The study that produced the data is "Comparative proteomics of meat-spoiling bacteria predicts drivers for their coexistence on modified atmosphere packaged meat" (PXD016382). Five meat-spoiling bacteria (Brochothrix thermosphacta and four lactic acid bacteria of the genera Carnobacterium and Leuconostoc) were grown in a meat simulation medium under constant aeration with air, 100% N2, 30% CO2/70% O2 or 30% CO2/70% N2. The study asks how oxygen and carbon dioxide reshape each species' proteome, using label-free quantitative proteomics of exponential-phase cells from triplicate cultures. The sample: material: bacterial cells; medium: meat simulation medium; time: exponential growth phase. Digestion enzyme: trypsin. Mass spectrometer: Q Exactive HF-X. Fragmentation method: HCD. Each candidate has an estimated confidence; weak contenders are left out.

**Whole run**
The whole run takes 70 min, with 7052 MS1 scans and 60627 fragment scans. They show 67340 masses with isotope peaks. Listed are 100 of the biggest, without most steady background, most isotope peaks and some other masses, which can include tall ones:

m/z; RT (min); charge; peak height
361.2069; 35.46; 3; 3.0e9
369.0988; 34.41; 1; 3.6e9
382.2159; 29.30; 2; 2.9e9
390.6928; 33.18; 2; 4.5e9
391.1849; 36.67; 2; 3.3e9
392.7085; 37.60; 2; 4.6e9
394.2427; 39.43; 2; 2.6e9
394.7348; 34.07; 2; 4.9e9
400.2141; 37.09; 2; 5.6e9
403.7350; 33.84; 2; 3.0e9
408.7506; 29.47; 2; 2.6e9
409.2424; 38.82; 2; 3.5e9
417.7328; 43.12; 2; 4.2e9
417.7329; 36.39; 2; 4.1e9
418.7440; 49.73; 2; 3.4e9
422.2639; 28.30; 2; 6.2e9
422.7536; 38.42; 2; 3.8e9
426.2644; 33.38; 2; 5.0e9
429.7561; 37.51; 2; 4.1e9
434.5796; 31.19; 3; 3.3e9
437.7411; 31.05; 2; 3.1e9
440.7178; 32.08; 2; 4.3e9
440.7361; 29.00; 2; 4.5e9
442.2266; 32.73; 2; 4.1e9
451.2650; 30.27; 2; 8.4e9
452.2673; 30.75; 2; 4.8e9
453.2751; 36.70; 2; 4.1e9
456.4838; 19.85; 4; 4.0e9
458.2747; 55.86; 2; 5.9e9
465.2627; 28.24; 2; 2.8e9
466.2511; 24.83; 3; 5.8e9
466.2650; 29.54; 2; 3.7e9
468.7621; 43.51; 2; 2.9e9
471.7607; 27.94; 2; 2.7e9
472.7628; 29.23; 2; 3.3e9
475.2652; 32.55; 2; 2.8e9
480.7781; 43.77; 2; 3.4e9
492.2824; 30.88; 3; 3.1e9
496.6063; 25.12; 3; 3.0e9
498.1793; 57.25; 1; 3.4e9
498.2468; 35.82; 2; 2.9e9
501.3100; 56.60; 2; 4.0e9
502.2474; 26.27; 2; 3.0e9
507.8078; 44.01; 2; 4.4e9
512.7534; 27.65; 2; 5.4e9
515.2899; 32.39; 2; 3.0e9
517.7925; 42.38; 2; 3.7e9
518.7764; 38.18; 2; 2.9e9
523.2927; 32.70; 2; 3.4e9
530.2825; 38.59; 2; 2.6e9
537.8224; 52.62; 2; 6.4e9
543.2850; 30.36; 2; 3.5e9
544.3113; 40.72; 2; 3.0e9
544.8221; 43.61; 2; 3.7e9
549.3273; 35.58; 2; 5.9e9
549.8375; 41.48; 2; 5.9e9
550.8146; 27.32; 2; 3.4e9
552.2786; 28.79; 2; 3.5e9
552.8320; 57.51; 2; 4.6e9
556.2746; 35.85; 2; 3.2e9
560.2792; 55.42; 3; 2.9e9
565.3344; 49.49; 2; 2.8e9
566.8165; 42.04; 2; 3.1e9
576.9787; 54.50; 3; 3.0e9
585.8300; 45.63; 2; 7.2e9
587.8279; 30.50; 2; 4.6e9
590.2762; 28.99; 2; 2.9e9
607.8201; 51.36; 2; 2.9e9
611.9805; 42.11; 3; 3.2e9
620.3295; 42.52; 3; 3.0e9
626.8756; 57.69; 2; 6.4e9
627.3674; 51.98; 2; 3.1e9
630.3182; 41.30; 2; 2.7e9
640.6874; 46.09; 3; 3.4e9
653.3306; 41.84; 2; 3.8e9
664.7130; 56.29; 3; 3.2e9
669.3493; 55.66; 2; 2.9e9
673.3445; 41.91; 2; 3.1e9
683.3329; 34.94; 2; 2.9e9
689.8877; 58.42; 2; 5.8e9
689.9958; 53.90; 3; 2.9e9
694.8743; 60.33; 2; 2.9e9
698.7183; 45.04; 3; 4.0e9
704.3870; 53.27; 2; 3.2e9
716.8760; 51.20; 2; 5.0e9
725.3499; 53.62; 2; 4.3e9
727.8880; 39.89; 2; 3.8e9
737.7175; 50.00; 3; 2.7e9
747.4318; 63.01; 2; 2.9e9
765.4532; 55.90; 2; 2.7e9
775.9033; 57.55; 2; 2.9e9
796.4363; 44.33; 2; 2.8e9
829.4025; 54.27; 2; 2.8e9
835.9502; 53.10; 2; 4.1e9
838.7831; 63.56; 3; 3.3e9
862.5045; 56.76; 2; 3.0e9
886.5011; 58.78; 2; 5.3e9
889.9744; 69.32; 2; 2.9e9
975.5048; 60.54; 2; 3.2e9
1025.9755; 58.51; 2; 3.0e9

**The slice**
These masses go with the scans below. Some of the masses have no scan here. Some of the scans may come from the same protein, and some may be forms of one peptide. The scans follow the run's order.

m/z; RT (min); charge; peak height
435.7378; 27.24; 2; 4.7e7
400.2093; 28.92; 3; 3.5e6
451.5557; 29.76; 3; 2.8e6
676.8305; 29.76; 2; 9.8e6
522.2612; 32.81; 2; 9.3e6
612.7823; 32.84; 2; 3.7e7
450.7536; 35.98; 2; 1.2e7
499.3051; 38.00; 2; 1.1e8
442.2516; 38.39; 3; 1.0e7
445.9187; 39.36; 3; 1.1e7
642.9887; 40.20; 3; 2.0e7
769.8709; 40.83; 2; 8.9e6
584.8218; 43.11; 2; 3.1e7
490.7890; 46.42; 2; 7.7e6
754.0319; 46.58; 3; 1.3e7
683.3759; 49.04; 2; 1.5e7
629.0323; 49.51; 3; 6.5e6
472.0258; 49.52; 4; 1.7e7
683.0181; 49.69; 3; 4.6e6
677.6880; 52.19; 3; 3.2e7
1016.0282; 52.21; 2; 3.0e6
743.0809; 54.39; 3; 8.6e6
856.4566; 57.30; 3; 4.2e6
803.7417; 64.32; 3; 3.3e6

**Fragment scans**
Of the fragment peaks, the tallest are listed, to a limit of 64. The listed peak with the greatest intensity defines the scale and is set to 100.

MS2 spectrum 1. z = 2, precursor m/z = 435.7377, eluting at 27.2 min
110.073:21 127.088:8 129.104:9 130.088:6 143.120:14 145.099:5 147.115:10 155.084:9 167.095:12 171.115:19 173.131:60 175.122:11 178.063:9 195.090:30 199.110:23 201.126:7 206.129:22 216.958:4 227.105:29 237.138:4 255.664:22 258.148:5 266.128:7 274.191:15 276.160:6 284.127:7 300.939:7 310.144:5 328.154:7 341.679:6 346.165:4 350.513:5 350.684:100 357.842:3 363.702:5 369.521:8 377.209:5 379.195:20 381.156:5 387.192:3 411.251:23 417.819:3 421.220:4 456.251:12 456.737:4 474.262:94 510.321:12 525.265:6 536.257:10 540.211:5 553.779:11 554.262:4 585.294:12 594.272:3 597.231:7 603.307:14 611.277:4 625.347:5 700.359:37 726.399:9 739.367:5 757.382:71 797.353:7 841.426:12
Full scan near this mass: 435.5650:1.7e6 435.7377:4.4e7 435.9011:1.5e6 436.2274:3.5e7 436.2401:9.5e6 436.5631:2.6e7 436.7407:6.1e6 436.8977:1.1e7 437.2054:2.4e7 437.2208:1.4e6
Possible sequences:
1. LGPEPTEK, probability 99%
From: Formamidopyrimidine-DNA glycosylase (mutM, A0AB35FYA2)
Fragment ions: 350.684 y6^2+, 474.262 y4, 757.382 y7, 700.359 y6, 227.105 int PE, 199.110 int PT, 379.195 y7^2+, 171.115 b2, 143.120 a2, 603.307 y5, 456.251 y4-18, 585.294 y5-18, 147.115 y1, 155.084 int GP, 129.104 y1-18, 127.088 int GP-28, 284.127 int GPE, 328.154 int EPT, 130.088 y1-17, 276.160 y2, 341.679 y6-18^2+, 310.144 int EPT-18, 739.367 y7-18, 377.209 y3, 258.148 y2-18
Further peaks fit a co-eluting peptide: SIGHADTDVHVR (3+), giving 175.122 y1, 201.126 b2, 274.191 y2, 411.251 y3, 510.321 y4, 625.347 y5, 726.399 y6, 797.353 b8, 841.426 y7

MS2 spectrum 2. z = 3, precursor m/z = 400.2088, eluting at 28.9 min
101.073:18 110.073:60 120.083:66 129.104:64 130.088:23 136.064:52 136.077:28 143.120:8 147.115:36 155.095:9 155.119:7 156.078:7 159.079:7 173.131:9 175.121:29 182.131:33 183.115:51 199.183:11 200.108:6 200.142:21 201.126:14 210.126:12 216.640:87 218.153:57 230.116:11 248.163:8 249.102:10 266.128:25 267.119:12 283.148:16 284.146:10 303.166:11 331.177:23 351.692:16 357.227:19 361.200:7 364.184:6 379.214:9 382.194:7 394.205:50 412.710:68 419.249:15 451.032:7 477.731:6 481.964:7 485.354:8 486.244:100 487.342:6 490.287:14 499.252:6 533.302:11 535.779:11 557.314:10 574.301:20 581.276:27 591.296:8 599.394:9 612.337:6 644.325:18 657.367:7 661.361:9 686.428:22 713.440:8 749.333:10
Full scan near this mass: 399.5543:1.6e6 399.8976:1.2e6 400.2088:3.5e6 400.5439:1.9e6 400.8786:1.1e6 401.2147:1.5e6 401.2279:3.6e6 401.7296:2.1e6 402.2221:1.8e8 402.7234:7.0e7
Possible sequences:
1. QVFYNDTRR, probability 99%
From: Formamidopyrimidine-DNA glycosylase (mutM, A0AB35FYA2)
Fragment ions: 486.244 y7^2+, 216.640 y3^2+, 412.710 y6^2+, 120.083 imm F, 394.205 p-18^3+, 175.121 y1, 136.077 imm Y, 331.177 y5^2+, 200.142 a2, 644.325 y5-17, 101.073 a1, 210.126 b2-18, 535.779 y8^2+, 749.333 b6-18, 477.731 y7-17^2+

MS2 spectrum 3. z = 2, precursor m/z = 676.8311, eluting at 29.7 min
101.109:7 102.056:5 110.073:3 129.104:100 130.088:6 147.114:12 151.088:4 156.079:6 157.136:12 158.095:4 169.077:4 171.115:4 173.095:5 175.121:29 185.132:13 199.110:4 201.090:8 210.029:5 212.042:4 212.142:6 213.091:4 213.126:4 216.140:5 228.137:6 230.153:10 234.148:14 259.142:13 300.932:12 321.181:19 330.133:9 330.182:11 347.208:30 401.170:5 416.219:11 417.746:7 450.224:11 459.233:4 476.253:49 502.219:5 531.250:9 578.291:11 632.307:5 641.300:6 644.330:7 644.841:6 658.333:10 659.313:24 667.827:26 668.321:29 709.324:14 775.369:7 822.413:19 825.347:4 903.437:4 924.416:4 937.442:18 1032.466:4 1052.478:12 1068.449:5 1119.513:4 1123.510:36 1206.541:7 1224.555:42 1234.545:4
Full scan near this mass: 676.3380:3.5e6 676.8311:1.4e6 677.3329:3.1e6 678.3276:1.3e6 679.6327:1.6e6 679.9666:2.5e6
Possible sequences:
1. KTADDLMQESSK, probability 99%
From: Membrane protein insertase YidC (yidC, A0AB35FXM8)
Fragment ions: 129.104 y1-18, 1224.555 y11, 1123.510 y10, 668.321 p-17^2+, 667.827 p-18^2+, 822.413 y7, 321.181 y3, 937.442 y8, 234.148 y2, 709.324 y6, 1052.478 y9, 147.114 y1, 416.219 b4, 578.291 y5, 450.224 y4, 230.153 b2, 531.250 b5, 775.369 b7, 1206.541 b11, 101.109 a1, 644.330 b6, 212.142 b2-18, 130.088 y1-17, 173.095 int TA, 216.140 y2-18, 102.056 imm E, 903.437 b8, 213.126 b2-17, 1032.466 b9, 1119.513 b10

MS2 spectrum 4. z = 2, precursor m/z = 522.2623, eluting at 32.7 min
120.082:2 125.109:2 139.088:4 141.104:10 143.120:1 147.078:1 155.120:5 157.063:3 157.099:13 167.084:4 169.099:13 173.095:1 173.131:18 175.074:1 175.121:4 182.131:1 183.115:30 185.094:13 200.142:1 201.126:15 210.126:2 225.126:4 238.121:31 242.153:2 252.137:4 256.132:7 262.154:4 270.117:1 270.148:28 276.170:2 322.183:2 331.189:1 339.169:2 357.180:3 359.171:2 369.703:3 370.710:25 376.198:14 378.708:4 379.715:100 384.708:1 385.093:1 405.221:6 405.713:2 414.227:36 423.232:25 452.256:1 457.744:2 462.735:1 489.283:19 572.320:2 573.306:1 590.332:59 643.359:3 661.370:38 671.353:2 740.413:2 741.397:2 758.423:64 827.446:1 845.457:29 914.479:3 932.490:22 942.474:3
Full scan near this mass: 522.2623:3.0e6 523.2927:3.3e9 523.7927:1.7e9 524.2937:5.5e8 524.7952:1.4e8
Possible sequences: no reliable match

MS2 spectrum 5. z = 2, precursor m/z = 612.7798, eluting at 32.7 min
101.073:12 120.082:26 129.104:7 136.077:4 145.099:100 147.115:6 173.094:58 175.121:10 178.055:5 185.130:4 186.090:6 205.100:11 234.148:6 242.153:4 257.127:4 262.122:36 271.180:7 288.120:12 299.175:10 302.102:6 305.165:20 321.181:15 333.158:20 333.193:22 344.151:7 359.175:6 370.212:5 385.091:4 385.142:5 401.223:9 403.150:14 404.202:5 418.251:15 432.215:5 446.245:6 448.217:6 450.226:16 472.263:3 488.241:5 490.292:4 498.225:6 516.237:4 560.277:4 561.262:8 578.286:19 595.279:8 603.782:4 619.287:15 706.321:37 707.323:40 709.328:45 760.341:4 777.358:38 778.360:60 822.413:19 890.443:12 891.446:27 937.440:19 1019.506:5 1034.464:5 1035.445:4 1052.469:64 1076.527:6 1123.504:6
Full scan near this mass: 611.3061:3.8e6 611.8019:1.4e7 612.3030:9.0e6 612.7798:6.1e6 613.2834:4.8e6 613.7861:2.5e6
Compared with scan 3, this peptide measures about 128.10 Da lighter. Recurring here: scan 3's y3, y4, y5, y6, y7, y8, y9 and y10. Moved by the same mass: scan 3's b4 to 288.120 (b3 here), b5 to 403.150 (b4 here), b6 to 516.237 (b5 here).
Possible sequences:
1. TADDLMQESSK, probability 99%
From: Membrane protein insertase YidC (yidC, A0AB35FXM8)
Fragment ions: 145.099 a2, 1052.469 y9, 173.094 b2, 709.328 y6, 937.440 y8, 578.286 y5, 822.413 y7, 450.226 y4, 321.181 y3, 403.150 b4, 288.120 b3, 101.073 imm Q, 561.262 y5-17, 344.151 int DDL, 129.104 y1-18, 1123.504 y10, 302.102 int ADD, 147.115 y1, 498.225 b5-18, 234.148 y2, 488.241 a5, 432.215 y4-18, 385.142 b4-18, 1034.464 y9-18, 560.277 y5-18, 516.237 b5, 1035.445 y9-17, 603.782 p-18^2+

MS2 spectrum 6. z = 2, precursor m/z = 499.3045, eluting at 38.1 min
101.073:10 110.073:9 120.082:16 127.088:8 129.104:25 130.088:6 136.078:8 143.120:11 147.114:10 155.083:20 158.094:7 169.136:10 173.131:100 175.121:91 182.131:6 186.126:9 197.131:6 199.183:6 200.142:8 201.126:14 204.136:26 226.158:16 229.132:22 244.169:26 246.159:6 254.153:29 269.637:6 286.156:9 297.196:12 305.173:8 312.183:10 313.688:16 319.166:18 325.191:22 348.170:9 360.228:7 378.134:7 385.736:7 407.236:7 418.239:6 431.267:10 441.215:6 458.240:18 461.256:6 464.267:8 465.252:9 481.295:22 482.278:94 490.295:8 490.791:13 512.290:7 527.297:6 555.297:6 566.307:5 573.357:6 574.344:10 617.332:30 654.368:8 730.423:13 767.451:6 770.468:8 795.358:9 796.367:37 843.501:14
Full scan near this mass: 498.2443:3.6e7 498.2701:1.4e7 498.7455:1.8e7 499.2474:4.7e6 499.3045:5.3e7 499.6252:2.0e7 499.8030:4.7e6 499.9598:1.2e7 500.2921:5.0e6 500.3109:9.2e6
Possible sequences:
1. QVHLLYPK, probability 90%
From: Formamidopyrimidine-DNA glycosylase (mutM, A0AB35FYA2)
Fragment ions: 244.169 y2, 129.104 y1-18, 226.158 y2-18, 490.791 p-17^2+, 574.344 b5-17, 101.073 a1, 147.114 y1, 348.170 b3-17, 110.073 imm H, 490.295 p-18^2+, 200.142 a2, 770.468 y6, 136.078 imm Y, 407.236 y3, 385.736 y6^2+, 461.256 b4-17, 130.088 y1-17, 573.357 b5-18

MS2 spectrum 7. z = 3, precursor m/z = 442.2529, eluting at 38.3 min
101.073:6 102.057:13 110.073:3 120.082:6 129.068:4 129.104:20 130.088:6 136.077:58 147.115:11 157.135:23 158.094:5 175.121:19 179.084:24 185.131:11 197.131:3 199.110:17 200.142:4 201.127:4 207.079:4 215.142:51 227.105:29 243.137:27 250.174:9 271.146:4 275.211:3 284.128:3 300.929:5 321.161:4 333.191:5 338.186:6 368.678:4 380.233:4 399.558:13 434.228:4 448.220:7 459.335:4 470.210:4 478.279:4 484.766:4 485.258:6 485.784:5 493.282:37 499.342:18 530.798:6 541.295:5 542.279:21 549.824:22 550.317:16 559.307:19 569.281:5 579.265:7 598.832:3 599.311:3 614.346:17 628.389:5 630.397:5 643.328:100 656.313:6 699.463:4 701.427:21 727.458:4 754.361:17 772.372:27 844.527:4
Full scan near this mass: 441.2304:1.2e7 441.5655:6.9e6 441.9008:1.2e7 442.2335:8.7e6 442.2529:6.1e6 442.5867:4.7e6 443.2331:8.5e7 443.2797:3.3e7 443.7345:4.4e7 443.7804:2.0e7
Possible sequences:
1. PELPEVETVRR, probability 75%
From: Formamidopyrimidine-DNA glycosylase (mutM, A0AB35FYA2), if the peptide is right
Fragment ions: 493.282 y8^2+, 227.105 b2, 549.824 y9^2+, 175.121 y1, 199.110 a2, 614.346 y10^2+, 102.057 imm E, 158.094 y1-17, 380.233 y6^2+, 484.766 y8-17^2+

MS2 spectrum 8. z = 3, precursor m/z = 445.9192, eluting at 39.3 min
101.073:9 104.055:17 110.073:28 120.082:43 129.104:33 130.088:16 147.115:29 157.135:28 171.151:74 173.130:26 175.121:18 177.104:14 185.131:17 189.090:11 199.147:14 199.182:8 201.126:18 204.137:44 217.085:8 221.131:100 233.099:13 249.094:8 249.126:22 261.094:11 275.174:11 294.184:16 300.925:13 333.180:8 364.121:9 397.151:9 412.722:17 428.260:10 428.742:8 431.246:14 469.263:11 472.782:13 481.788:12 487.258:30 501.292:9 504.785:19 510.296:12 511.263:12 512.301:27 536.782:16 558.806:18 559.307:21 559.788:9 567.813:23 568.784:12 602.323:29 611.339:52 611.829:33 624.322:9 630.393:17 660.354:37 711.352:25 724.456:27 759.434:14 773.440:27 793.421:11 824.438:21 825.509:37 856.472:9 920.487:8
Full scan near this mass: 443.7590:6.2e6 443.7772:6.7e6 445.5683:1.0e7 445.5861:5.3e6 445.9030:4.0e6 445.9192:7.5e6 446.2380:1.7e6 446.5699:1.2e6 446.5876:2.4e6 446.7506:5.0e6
Possible sequences:
1. LSN(+0.98)GHTIVSHLR isolated at M+1, probability 90%
From: Formamidopyrimidine-DNA glycosylase (mutM, A0AB35FYA2)
Fragment ions: 825.509 y7, 602.323 y11-18^2+, 110.073 imm H, 512.301 y4, 724.456 y6, 173.130 a2, 567.813 y10^2+, 559.307 y10-18^2+ isotope, 175.121 y1, 558.806 y10-18^2+, 201.126 b2, 472.782 y8-18^2+, 481.788 y8^2+, 510.296 y9^2+, 501.292 y9-18^2+, 397.151 int SN(+0.98)GH

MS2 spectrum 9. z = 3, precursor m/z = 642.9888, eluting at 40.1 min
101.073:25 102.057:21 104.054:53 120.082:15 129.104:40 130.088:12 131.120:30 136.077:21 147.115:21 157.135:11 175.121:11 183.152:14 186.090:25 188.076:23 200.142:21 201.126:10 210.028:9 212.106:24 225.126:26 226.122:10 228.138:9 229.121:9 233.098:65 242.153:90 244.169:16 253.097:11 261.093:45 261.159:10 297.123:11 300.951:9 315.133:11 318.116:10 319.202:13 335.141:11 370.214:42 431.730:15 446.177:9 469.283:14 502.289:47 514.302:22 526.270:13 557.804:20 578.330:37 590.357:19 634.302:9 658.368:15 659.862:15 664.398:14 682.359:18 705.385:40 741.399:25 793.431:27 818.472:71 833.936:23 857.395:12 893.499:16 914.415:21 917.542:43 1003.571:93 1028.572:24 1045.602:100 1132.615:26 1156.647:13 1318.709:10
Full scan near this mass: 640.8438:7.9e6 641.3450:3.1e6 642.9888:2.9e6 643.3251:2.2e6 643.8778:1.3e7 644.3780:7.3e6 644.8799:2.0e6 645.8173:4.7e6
Possible sequences:
1. MEGQYSVEPIETRPYK, probability 99%
From: Formamidopyrimidine-DNA glycosylase (mutM, A0AB35FYA2)
Fragment ions: 1003.571 y8, 233.098 a2, 104.054 imm M, 502.289 y8^2+, 261.093 b2, 129.104 y1-18, 793.431 y6, 1132.615 y9, 741.399 y12^2+, 101.073 imm Q, 833.936 y14^2+, 102.057 imm E, 147.115 y1, 136.077 imm Y, 557.804 y9-18^2+, 659.862 y11^2+, 130.088 y1-17, 315.133 int EGQ, 297.123 int EGQ-18, 318.116 b3, 1318.709 y11, 446.177 b4
Further peaks fit a co-eluting peptide: IQQVIDATVATK (2+), giving 242.153 b2, 319.202 y3, 370.214 b3, 469.283 b4, 590.357 y6, 705.385 y7, 818.472 y8, 917.542 y9, 1045.602 y10

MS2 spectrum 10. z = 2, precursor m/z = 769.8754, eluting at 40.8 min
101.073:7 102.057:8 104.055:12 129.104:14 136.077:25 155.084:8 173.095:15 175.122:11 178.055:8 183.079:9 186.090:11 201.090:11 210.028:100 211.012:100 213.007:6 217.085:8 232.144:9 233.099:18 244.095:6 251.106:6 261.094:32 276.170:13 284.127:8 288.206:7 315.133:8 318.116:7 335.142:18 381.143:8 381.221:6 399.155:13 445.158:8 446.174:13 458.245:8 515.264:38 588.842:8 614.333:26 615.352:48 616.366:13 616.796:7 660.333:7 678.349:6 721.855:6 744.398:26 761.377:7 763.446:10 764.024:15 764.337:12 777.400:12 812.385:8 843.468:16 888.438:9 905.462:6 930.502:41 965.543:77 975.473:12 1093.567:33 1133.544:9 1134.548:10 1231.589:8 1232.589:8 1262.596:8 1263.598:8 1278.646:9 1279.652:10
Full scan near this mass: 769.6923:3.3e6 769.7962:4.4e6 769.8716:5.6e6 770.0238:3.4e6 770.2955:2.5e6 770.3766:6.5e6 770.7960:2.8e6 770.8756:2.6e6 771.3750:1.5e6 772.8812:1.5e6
Compared with scan 9, the neutral mass is about 388.21 Da lighter. The peaks in common include that scan's b2, b3 and b4. Shifted by that mass: scan 9's y8 to 615.352 (y5 here), y9 to 744.398 (y6 here), y11 to 930.502 (y8 here).
Possible sequences:
1. MEGQYSVEPIETR, probability 99%
From: Formamidopyrimidine-DNA glycosylase (mutM, A0AB35FYA2)
Fragment ions: 615.352 y5, 930.502 y8, 1093.567 y9, 261.094 b2, 744.398 y6, 136.077 imm Y, 233.099 a2, 843.468 y7, 446.174 b4, 276.170 y2, 104.055 imm M, 175.122 y1, 1279.652 y11 isotope, 1278.646 y11, 315.133 int EGQ, 102.057 imm E, 318.116 b3, 101.073 imm Q

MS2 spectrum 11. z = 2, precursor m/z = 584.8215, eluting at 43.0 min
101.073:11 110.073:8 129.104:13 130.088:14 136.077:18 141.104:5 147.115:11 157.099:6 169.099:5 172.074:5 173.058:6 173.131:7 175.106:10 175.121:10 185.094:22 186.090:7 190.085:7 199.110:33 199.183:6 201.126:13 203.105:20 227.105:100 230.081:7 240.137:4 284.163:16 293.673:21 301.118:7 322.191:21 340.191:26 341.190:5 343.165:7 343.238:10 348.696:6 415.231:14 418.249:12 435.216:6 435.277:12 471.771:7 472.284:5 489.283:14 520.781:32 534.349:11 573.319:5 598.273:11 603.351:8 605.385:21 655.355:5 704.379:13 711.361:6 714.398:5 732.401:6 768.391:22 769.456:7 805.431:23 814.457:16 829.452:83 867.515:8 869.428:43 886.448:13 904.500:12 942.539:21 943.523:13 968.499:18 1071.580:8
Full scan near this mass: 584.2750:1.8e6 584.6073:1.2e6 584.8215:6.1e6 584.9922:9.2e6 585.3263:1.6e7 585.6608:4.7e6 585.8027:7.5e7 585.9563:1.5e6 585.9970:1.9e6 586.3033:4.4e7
Possible sequences:
1. PELPEVETVR, probability 99%
From: Formamidopyrimidine-DNA glycosylase (mutM, A0AB35FYA2)
Fragment ions: 227.105 b2, 829.452 y7, 199.110 a2, 340.191 b3, 942.539 y8, 415.231 y7^2+, 175.121 y1, 603.351 y5, 1071.580 y9, 471.771 y8^2+, 732.401 y6
Further peaks fit a co-eluting peptide: GAPEGWVEPVK (2+), giving 147.115 y1, 343.238 y3, 472.284 y4, 598.273 b6, 814.457 y7

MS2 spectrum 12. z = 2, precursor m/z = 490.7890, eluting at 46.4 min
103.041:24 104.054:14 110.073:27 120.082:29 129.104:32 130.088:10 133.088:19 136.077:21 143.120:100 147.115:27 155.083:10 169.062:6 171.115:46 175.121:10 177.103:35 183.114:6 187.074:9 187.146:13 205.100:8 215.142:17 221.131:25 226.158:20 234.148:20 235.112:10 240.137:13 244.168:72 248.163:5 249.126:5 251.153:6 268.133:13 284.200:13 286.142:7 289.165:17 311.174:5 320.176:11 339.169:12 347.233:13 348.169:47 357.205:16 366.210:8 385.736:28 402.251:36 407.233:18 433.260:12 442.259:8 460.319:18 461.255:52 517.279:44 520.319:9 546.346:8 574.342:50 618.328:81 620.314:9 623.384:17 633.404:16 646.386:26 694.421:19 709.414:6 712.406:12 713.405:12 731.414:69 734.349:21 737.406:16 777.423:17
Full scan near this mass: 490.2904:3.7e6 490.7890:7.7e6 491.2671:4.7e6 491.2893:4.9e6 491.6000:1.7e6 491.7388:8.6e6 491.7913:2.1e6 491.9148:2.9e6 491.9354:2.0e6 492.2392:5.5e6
Against scan 6, this peptide measures about 17.03 Da lighter. The peaks in common include that scan's y1, y2, y3 and y6^2+.
Possible sequences:
1. (-17.03)-QVHLLYPK, probability 99%
From: Formamidopyrimidine-DNA glycosylase (mutM, A0AB35FYA2)
Fragment ions: 244.168 y2, 461.255 b4, 574.342 b5, 348.169 b3, 129.104 y1-18, 385.736 y6^2+, 147.115 y1, 110.073 imm H, 136.077 imm Y, 226.158 y2-18, 407.233 y3, 737.406 b6, 633.404 y5, 433.260 a4, 320.176 a3, 130.088 y1-17, 520.319 y4, 546.346 a5, 709.414 a6, 183.114 a2
Further peaks fit a co-eluting peptide: EGVAYLLSK (2+), giving 187.074 b2, 234.148 y2, 286.142 b3, 347.233 y3, 460.319 y4, 623.384 y5, 694.421 y6

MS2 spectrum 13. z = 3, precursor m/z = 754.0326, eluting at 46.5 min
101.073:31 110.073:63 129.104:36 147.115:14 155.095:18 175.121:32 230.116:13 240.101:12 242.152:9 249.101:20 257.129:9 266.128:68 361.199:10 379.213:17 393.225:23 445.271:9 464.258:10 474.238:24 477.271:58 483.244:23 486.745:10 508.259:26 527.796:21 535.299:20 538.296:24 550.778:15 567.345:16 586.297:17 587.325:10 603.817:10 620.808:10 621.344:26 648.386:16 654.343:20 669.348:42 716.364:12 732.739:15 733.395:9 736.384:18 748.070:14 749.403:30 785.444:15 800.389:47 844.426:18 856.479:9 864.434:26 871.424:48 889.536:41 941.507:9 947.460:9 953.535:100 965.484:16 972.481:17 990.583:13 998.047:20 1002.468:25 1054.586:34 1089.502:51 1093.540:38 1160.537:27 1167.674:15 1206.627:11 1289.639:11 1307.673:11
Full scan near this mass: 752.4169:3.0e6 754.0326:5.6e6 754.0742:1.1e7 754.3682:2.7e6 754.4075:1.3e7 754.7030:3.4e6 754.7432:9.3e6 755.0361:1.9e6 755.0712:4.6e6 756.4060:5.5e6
Possible sequences:
1. KAGTTQEQQQASMAMMSLYR, probability 99%
From: Membrane protein insertase YidC (yidC, A0AB35FXM8)
Fragment ions: 1089.502 y9, 871.424 y7, 800.389 y6, 669.348 y5, 175.121 y1, 101.073 imm Q, 1160.537 y10, 1002.468 y8, 538.296 y4, 844.426 b8, 586.297 b11^2+, 972.481 b9, 550.778 b10^2+, 230.116 int AGT, 716.364 b7, 587.325 b6, 486.745 b9^2+, 620.808 b12-18^2+

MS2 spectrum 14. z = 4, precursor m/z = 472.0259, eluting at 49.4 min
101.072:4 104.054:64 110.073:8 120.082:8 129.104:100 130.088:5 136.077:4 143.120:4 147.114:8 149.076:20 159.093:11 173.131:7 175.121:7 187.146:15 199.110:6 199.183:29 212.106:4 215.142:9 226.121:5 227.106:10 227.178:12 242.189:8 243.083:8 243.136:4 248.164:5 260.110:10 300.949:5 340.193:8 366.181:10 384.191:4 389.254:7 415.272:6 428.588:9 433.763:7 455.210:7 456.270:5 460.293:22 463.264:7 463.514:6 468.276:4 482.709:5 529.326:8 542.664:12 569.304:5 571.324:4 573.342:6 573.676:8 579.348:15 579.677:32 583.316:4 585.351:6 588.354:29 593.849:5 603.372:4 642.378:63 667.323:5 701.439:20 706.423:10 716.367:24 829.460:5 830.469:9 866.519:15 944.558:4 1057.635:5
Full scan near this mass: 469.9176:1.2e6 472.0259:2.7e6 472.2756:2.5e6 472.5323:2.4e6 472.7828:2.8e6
Possible sequences:
1. MQTLKPEIDKLQALTR, probability 99%
From: Membrane protein insertase YidC (yidC, A0AB35FXM8)
Fragment ions: 104.054 imm M, 642.378 y11^2+, 588.354 y5, 460.293 y4, 701.439 y6, 542.664 y14^3+, 706.423 y12^2+, 260.110 b2, 428.588 y11^3+, 243.083 b2-17, 340.193 int PEI, 529.326 y9^2+, 175.121 y1, 389.254 y3, 585.351 y15^3+, 415.272 y7^2+, 593.849 y10^2+, 571.324 y5-17, 944.558 y8, 583.316 int PEIDK, 101.072 imm Q

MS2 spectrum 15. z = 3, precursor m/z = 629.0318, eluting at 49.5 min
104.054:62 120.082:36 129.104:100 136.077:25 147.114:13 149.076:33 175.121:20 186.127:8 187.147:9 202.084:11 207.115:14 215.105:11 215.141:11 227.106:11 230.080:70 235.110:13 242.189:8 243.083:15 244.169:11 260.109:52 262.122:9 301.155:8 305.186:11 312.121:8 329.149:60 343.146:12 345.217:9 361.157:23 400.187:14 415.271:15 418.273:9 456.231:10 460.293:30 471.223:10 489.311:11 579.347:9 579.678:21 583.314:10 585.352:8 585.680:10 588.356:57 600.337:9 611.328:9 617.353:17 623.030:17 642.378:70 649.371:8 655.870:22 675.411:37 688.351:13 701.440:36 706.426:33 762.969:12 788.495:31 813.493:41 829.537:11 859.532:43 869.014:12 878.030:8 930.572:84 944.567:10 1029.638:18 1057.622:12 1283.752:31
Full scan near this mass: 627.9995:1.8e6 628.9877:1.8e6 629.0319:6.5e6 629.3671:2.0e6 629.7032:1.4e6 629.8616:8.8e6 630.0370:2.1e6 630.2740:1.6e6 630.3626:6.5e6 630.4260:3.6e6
Same neutral mass as scan 14, in a different charge state and at about the same time. The peaks in common include scan 14's y4, y5, y6, y7^2+, y8, y11^2+, y12^2+ and y15^3+.
Possible sequences:
1. MQTLKPEIDKLQALTR, probability 99%
From: Membrane protein insertase YidC (yidC, A0AB35FXM8)
Fragment ions: 642.378 y11^2+, 104.054 imm M, 588.356 y5, 260.109 b2, 813.493 y14^2+, 701.440 y6, 706.426 y12^2+, 1283.752 y11, 460.293 y4, 361.157 b3, 175.121 y1, 623.030 p-18^3+, 415.271 y7^2+, 243.083 b2-17, 762.969 y13^2+, 343.146 b3-18, 869.014 y15-17^2+, 215.141 int TL, 227.106 int PE, 829.537 y7, 456.231 b4-18, 944.567 y8, 583.314 int PEIDK, 187.147 int TL-28, 649.371 b11^2+, 186.127 y3-18^2+, 242.189 int LK, 585.352 y15^3+
Further peaks fit a co-eluting peptide: NDVAALSVAIASK (2+), giving 147.114 y1, 230.080 b2, 305.186 y3, 329.149 b3, 400.187 b4, 418.273 y4, 471.223 b5, 489.311 y5, 675.411 y7, 788.495 y8, 859.532 y9, 930.572 y10, 1029.638 y11

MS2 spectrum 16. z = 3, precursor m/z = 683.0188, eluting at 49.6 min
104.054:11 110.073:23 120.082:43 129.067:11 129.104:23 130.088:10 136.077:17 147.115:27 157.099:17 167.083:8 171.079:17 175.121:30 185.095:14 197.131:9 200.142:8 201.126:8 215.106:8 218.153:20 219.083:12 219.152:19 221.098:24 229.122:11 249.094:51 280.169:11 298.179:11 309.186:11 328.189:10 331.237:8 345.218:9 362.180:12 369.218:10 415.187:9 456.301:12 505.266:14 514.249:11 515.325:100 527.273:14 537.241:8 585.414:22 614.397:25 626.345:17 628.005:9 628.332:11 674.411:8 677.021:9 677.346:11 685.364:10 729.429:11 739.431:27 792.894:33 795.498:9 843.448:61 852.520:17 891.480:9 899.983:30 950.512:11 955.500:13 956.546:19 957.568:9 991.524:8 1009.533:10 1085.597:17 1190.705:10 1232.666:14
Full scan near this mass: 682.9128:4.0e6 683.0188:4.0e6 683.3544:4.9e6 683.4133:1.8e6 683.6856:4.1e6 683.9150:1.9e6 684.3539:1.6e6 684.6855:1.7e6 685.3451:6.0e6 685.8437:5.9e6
Possible sequences:
1. M(+15.99)TLTNTHFEINDVPSLAK, probability 99%
From: Formamidopyrimidine-DNA glycosylase (mutM, A0AB35FYA2)
Fragment ions: 515.325 y5, 843.448 y15^2+, 249.094 b2, 120.082 imm F, 899.983 y16^2+, 147.115 y1, 614.397 y6, 221.098 a2, 129.104 y1-18, 110.073 imm H, 218.153 y2, 956.546 y9, 1085.597 y10, 185.095 b2-64, 1232.666 y11, 362.180 b3, 729.429 y7, 298.179 b3-64, 104.054 imm M, 950.512 y17^2+, 677.346 p-17^3+, 685.364 y12^2+, 369.218 int PSLA, 130.088 y1-17, 197.131 int VP, 677.021 p-18^3+, 891.480 y16-17^2+, 331.237 y3, 215.106 int DV, 200.142 y2-18, 201.126 y2-17, 537.241 b9-18^2+

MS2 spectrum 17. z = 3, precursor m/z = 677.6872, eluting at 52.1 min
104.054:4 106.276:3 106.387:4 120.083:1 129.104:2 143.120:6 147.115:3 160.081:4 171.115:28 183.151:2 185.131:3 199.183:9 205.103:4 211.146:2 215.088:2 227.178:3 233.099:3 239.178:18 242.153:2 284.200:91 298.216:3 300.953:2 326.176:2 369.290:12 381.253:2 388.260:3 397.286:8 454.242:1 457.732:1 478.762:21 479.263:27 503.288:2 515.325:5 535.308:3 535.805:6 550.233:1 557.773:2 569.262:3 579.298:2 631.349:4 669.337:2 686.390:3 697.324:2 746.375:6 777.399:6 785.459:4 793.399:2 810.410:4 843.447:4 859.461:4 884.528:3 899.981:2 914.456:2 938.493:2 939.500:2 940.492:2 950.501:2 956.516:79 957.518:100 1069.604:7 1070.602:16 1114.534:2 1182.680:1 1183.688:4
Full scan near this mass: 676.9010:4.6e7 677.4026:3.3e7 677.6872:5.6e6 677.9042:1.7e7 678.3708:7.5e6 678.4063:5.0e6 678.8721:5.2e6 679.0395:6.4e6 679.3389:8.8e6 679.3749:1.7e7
Against scan 16, the neutral mass is about 15.99 Da lighter. The peaks in common include scan 16's y1, y5, y15^2+, y16^2+ and y17^2+. Moved by the same mass: that scan's b2 to 233.099.
Possible sequences:
1. MTLTNTHFEINDVPSLAK, probability 90%
From: Formamidopyrimidine-DNA glycosylase (mutM, A0AB35FYA2)
Fragment ions: 515.325 y5, 104.054 imm M, 205.103 a2, 843.447 y15^2+, 147.115 y1, 233.099 b2, 899.981 y16^2+, 129.104 y1-18, 215.088 b2-18, 950.501 y17^2+, 120.083 imm F

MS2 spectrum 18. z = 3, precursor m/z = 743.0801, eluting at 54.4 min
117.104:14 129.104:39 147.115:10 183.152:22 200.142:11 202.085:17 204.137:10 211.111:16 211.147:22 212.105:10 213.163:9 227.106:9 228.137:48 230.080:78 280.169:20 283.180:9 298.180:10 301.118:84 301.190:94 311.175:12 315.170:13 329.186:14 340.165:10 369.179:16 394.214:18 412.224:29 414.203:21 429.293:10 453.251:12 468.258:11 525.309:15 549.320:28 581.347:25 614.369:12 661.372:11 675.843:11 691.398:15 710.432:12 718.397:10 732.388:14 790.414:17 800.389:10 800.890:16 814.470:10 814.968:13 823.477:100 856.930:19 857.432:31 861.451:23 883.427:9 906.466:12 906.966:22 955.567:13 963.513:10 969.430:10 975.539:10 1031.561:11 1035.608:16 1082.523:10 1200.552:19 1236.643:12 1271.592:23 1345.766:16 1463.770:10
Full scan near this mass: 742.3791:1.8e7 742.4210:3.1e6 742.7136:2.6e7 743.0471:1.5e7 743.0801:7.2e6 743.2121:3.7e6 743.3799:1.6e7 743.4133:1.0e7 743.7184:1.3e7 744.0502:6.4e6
Possible sequences: unassigned

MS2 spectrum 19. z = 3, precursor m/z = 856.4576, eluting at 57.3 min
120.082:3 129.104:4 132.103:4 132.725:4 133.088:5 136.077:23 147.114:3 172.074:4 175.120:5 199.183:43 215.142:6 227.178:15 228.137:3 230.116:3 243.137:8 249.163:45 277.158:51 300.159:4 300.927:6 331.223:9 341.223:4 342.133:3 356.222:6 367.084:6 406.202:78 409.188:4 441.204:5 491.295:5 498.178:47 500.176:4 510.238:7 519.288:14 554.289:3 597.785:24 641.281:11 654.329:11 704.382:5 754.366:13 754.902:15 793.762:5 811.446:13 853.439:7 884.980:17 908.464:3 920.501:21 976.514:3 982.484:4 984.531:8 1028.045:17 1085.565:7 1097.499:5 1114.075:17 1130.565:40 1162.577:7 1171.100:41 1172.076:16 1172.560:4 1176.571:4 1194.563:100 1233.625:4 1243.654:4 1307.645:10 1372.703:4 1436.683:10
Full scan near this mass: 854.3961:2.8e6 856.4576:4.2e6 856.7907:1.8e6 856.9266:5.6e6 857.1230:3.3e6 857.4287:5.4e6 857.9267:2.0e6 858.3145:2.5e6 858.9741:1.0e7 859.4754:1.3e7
Possible sequences:
1. LINGDSQAFITGVTNASFTAIDRR, probability 99%
From: Formamidopyrimidine-DNA glycosylase (mutM, A0AB35FYA2)
Fragment ions: 199.183 a2, 1171.100 y22^2+, 920.501 y17^2+, 1028.045 y19^2+, 1114.075 y21^2+, 884.980 y16^2+, 754.902 y14^2+, 227.178 b2, 811.446 y15^2+, 331.223 y2, 984.531 y18^2+, 1085.565 y20^2+, 1162.577 y22-17^2+, 704.382 y13^2+, 175.120 y1, 341.223 b3, 300.159 int AID, 120.082 imm F
Further peaks fit a co-eluting peptide: YLELPDEVLMTSM(+15.99)R (2+), giving 277.158 b2, 406.202 b3, 409.188 y3, 510.238 y4, 519.288 b4, 641.281 y5, 754.366 y6, 853.439 y7, 982.484 y8, 1194.563 y10, 1307.645 y11

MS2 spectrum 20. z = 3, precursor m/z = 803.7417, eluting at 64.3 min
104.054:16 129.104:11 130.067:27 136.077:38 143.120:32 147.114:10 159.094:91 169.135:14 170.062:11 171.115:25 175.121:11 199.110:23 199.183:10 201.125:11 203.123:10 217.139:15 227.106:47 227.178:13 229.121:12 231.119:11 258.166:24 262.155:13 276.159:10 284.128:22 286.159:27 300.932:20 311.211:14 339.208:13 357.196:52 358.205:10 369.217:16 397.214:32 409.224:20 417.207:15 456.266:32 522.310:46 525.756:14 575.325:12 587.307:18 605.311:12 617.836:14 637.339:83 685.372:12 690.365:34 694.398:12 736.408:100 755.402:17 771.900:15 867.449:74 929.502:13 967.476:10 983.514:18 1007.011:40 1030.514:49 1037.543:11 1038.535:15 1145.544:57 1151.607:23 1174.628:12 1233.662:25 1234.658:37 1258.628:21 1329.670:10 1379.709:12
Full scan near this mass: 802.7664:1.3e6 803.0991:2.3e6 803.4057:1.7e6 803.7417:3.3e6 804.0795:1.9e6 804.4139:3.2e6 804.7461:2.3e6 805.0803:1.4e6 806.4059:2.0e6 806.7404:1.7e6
Possible sequences:
1. LGPEPTEKDLALDYMVDIFSR, probability 90%
From: a variant or close relative of Formamidopyrimidine-DNA glycosylase (mutM, A0AB35FYA2)
Fragment ions: 736.408 y6, 637.339 y5, 867.449 y7, 1145.544 y9, 1030.514 y8, 227.106 int PE, 522.310 y4, 1007.011 y17^2+, 136.077 imm Y, 690.365 b13^2+, 397.214 b4, 143.120 a2, 171.115 b2, 199.110 int PT, 1151.607 b11, 284.128 int GPE, 1258.628 y10, 409.224 y3, 104.054 imm M, 369.217 a4, 771.900 b14^2+, 262.155 y2, 229.121 int DL, 201.125 int DL-28, 231.119 int MV, 175.121 y1, 1329.670 y11, 203.123 int MV-28, 967.476 b9

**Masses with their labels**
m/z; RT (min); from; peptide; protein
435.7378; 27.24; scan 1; LGPEPTEK; mutM
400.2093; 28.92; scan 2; QVFYNDTRR; mutM
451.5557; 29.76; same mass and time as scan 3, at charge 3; KTADDLMQESSK; yidC
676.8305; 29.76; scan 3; KTADDLMQESSK; yidC
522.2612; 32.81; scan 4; unlabelled; -
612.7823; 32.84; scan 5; TADDLMQESSK; yidC
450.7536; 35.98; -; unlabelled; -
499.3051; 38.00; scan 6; QVHLLYPK; mutM
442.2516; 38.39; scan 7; PELPEVETVRR (uncertain); mutM, if the peptide is right
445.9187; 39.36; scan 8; LSN(+0.98)GHTIVSHLR isolated at M+1; mutM
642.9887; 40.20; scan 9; MEGQYSVEPIETRPYK; mutM
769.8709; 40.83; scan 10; MEGQYSVEPIETR; mutM
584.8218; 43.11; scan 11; PELPEVETVR; mutM
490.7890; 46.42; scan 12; (-17.03)-QVHLLYPK; mutM
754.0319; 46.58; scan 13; KAGTTQEQQQASMAMMSLYR; yidC
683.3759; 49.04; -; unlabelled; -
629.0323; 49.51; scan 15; MQTLKPEIDKLQALTR; yidC
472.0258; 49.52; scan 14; MQTLKPEIDKLQALTR; yidC
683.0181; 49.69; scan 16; M(+15.99)TLTNTHFEINDVPSLAK; mutM
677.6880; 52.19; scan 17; MTLTNTHFEINDVPSLAK; mutM
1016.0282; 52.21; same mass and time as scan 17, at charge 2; MTLTNTHFEINDVPSLAK; mutM
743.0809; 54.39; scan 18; unlabelled; -
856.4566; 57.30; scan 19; LINGDSQAFITGVTNASFTAIDRR; mutM
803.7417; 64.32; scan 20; LGPEPTEKDLALDYMVDIFSR; a variant or close relative of mutM

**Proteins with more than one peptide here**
- Scans 1, 2, 6, 8, 9, 10, 11, 12, 16, 17, 19 and 20: 10 peptides of Formamidopyrimidine-DNA glycosylase (mutM, A0AB35FYA2) or of its close relatives. Scan 7 may belong here too.
- Scans 3, 5, 13, 14 and 15: 4 peptides of Membrane protein insertase YidC (yidC, A0AB35FXM8). These scans cover residues 88-123 and 261-272 of its 305 residues.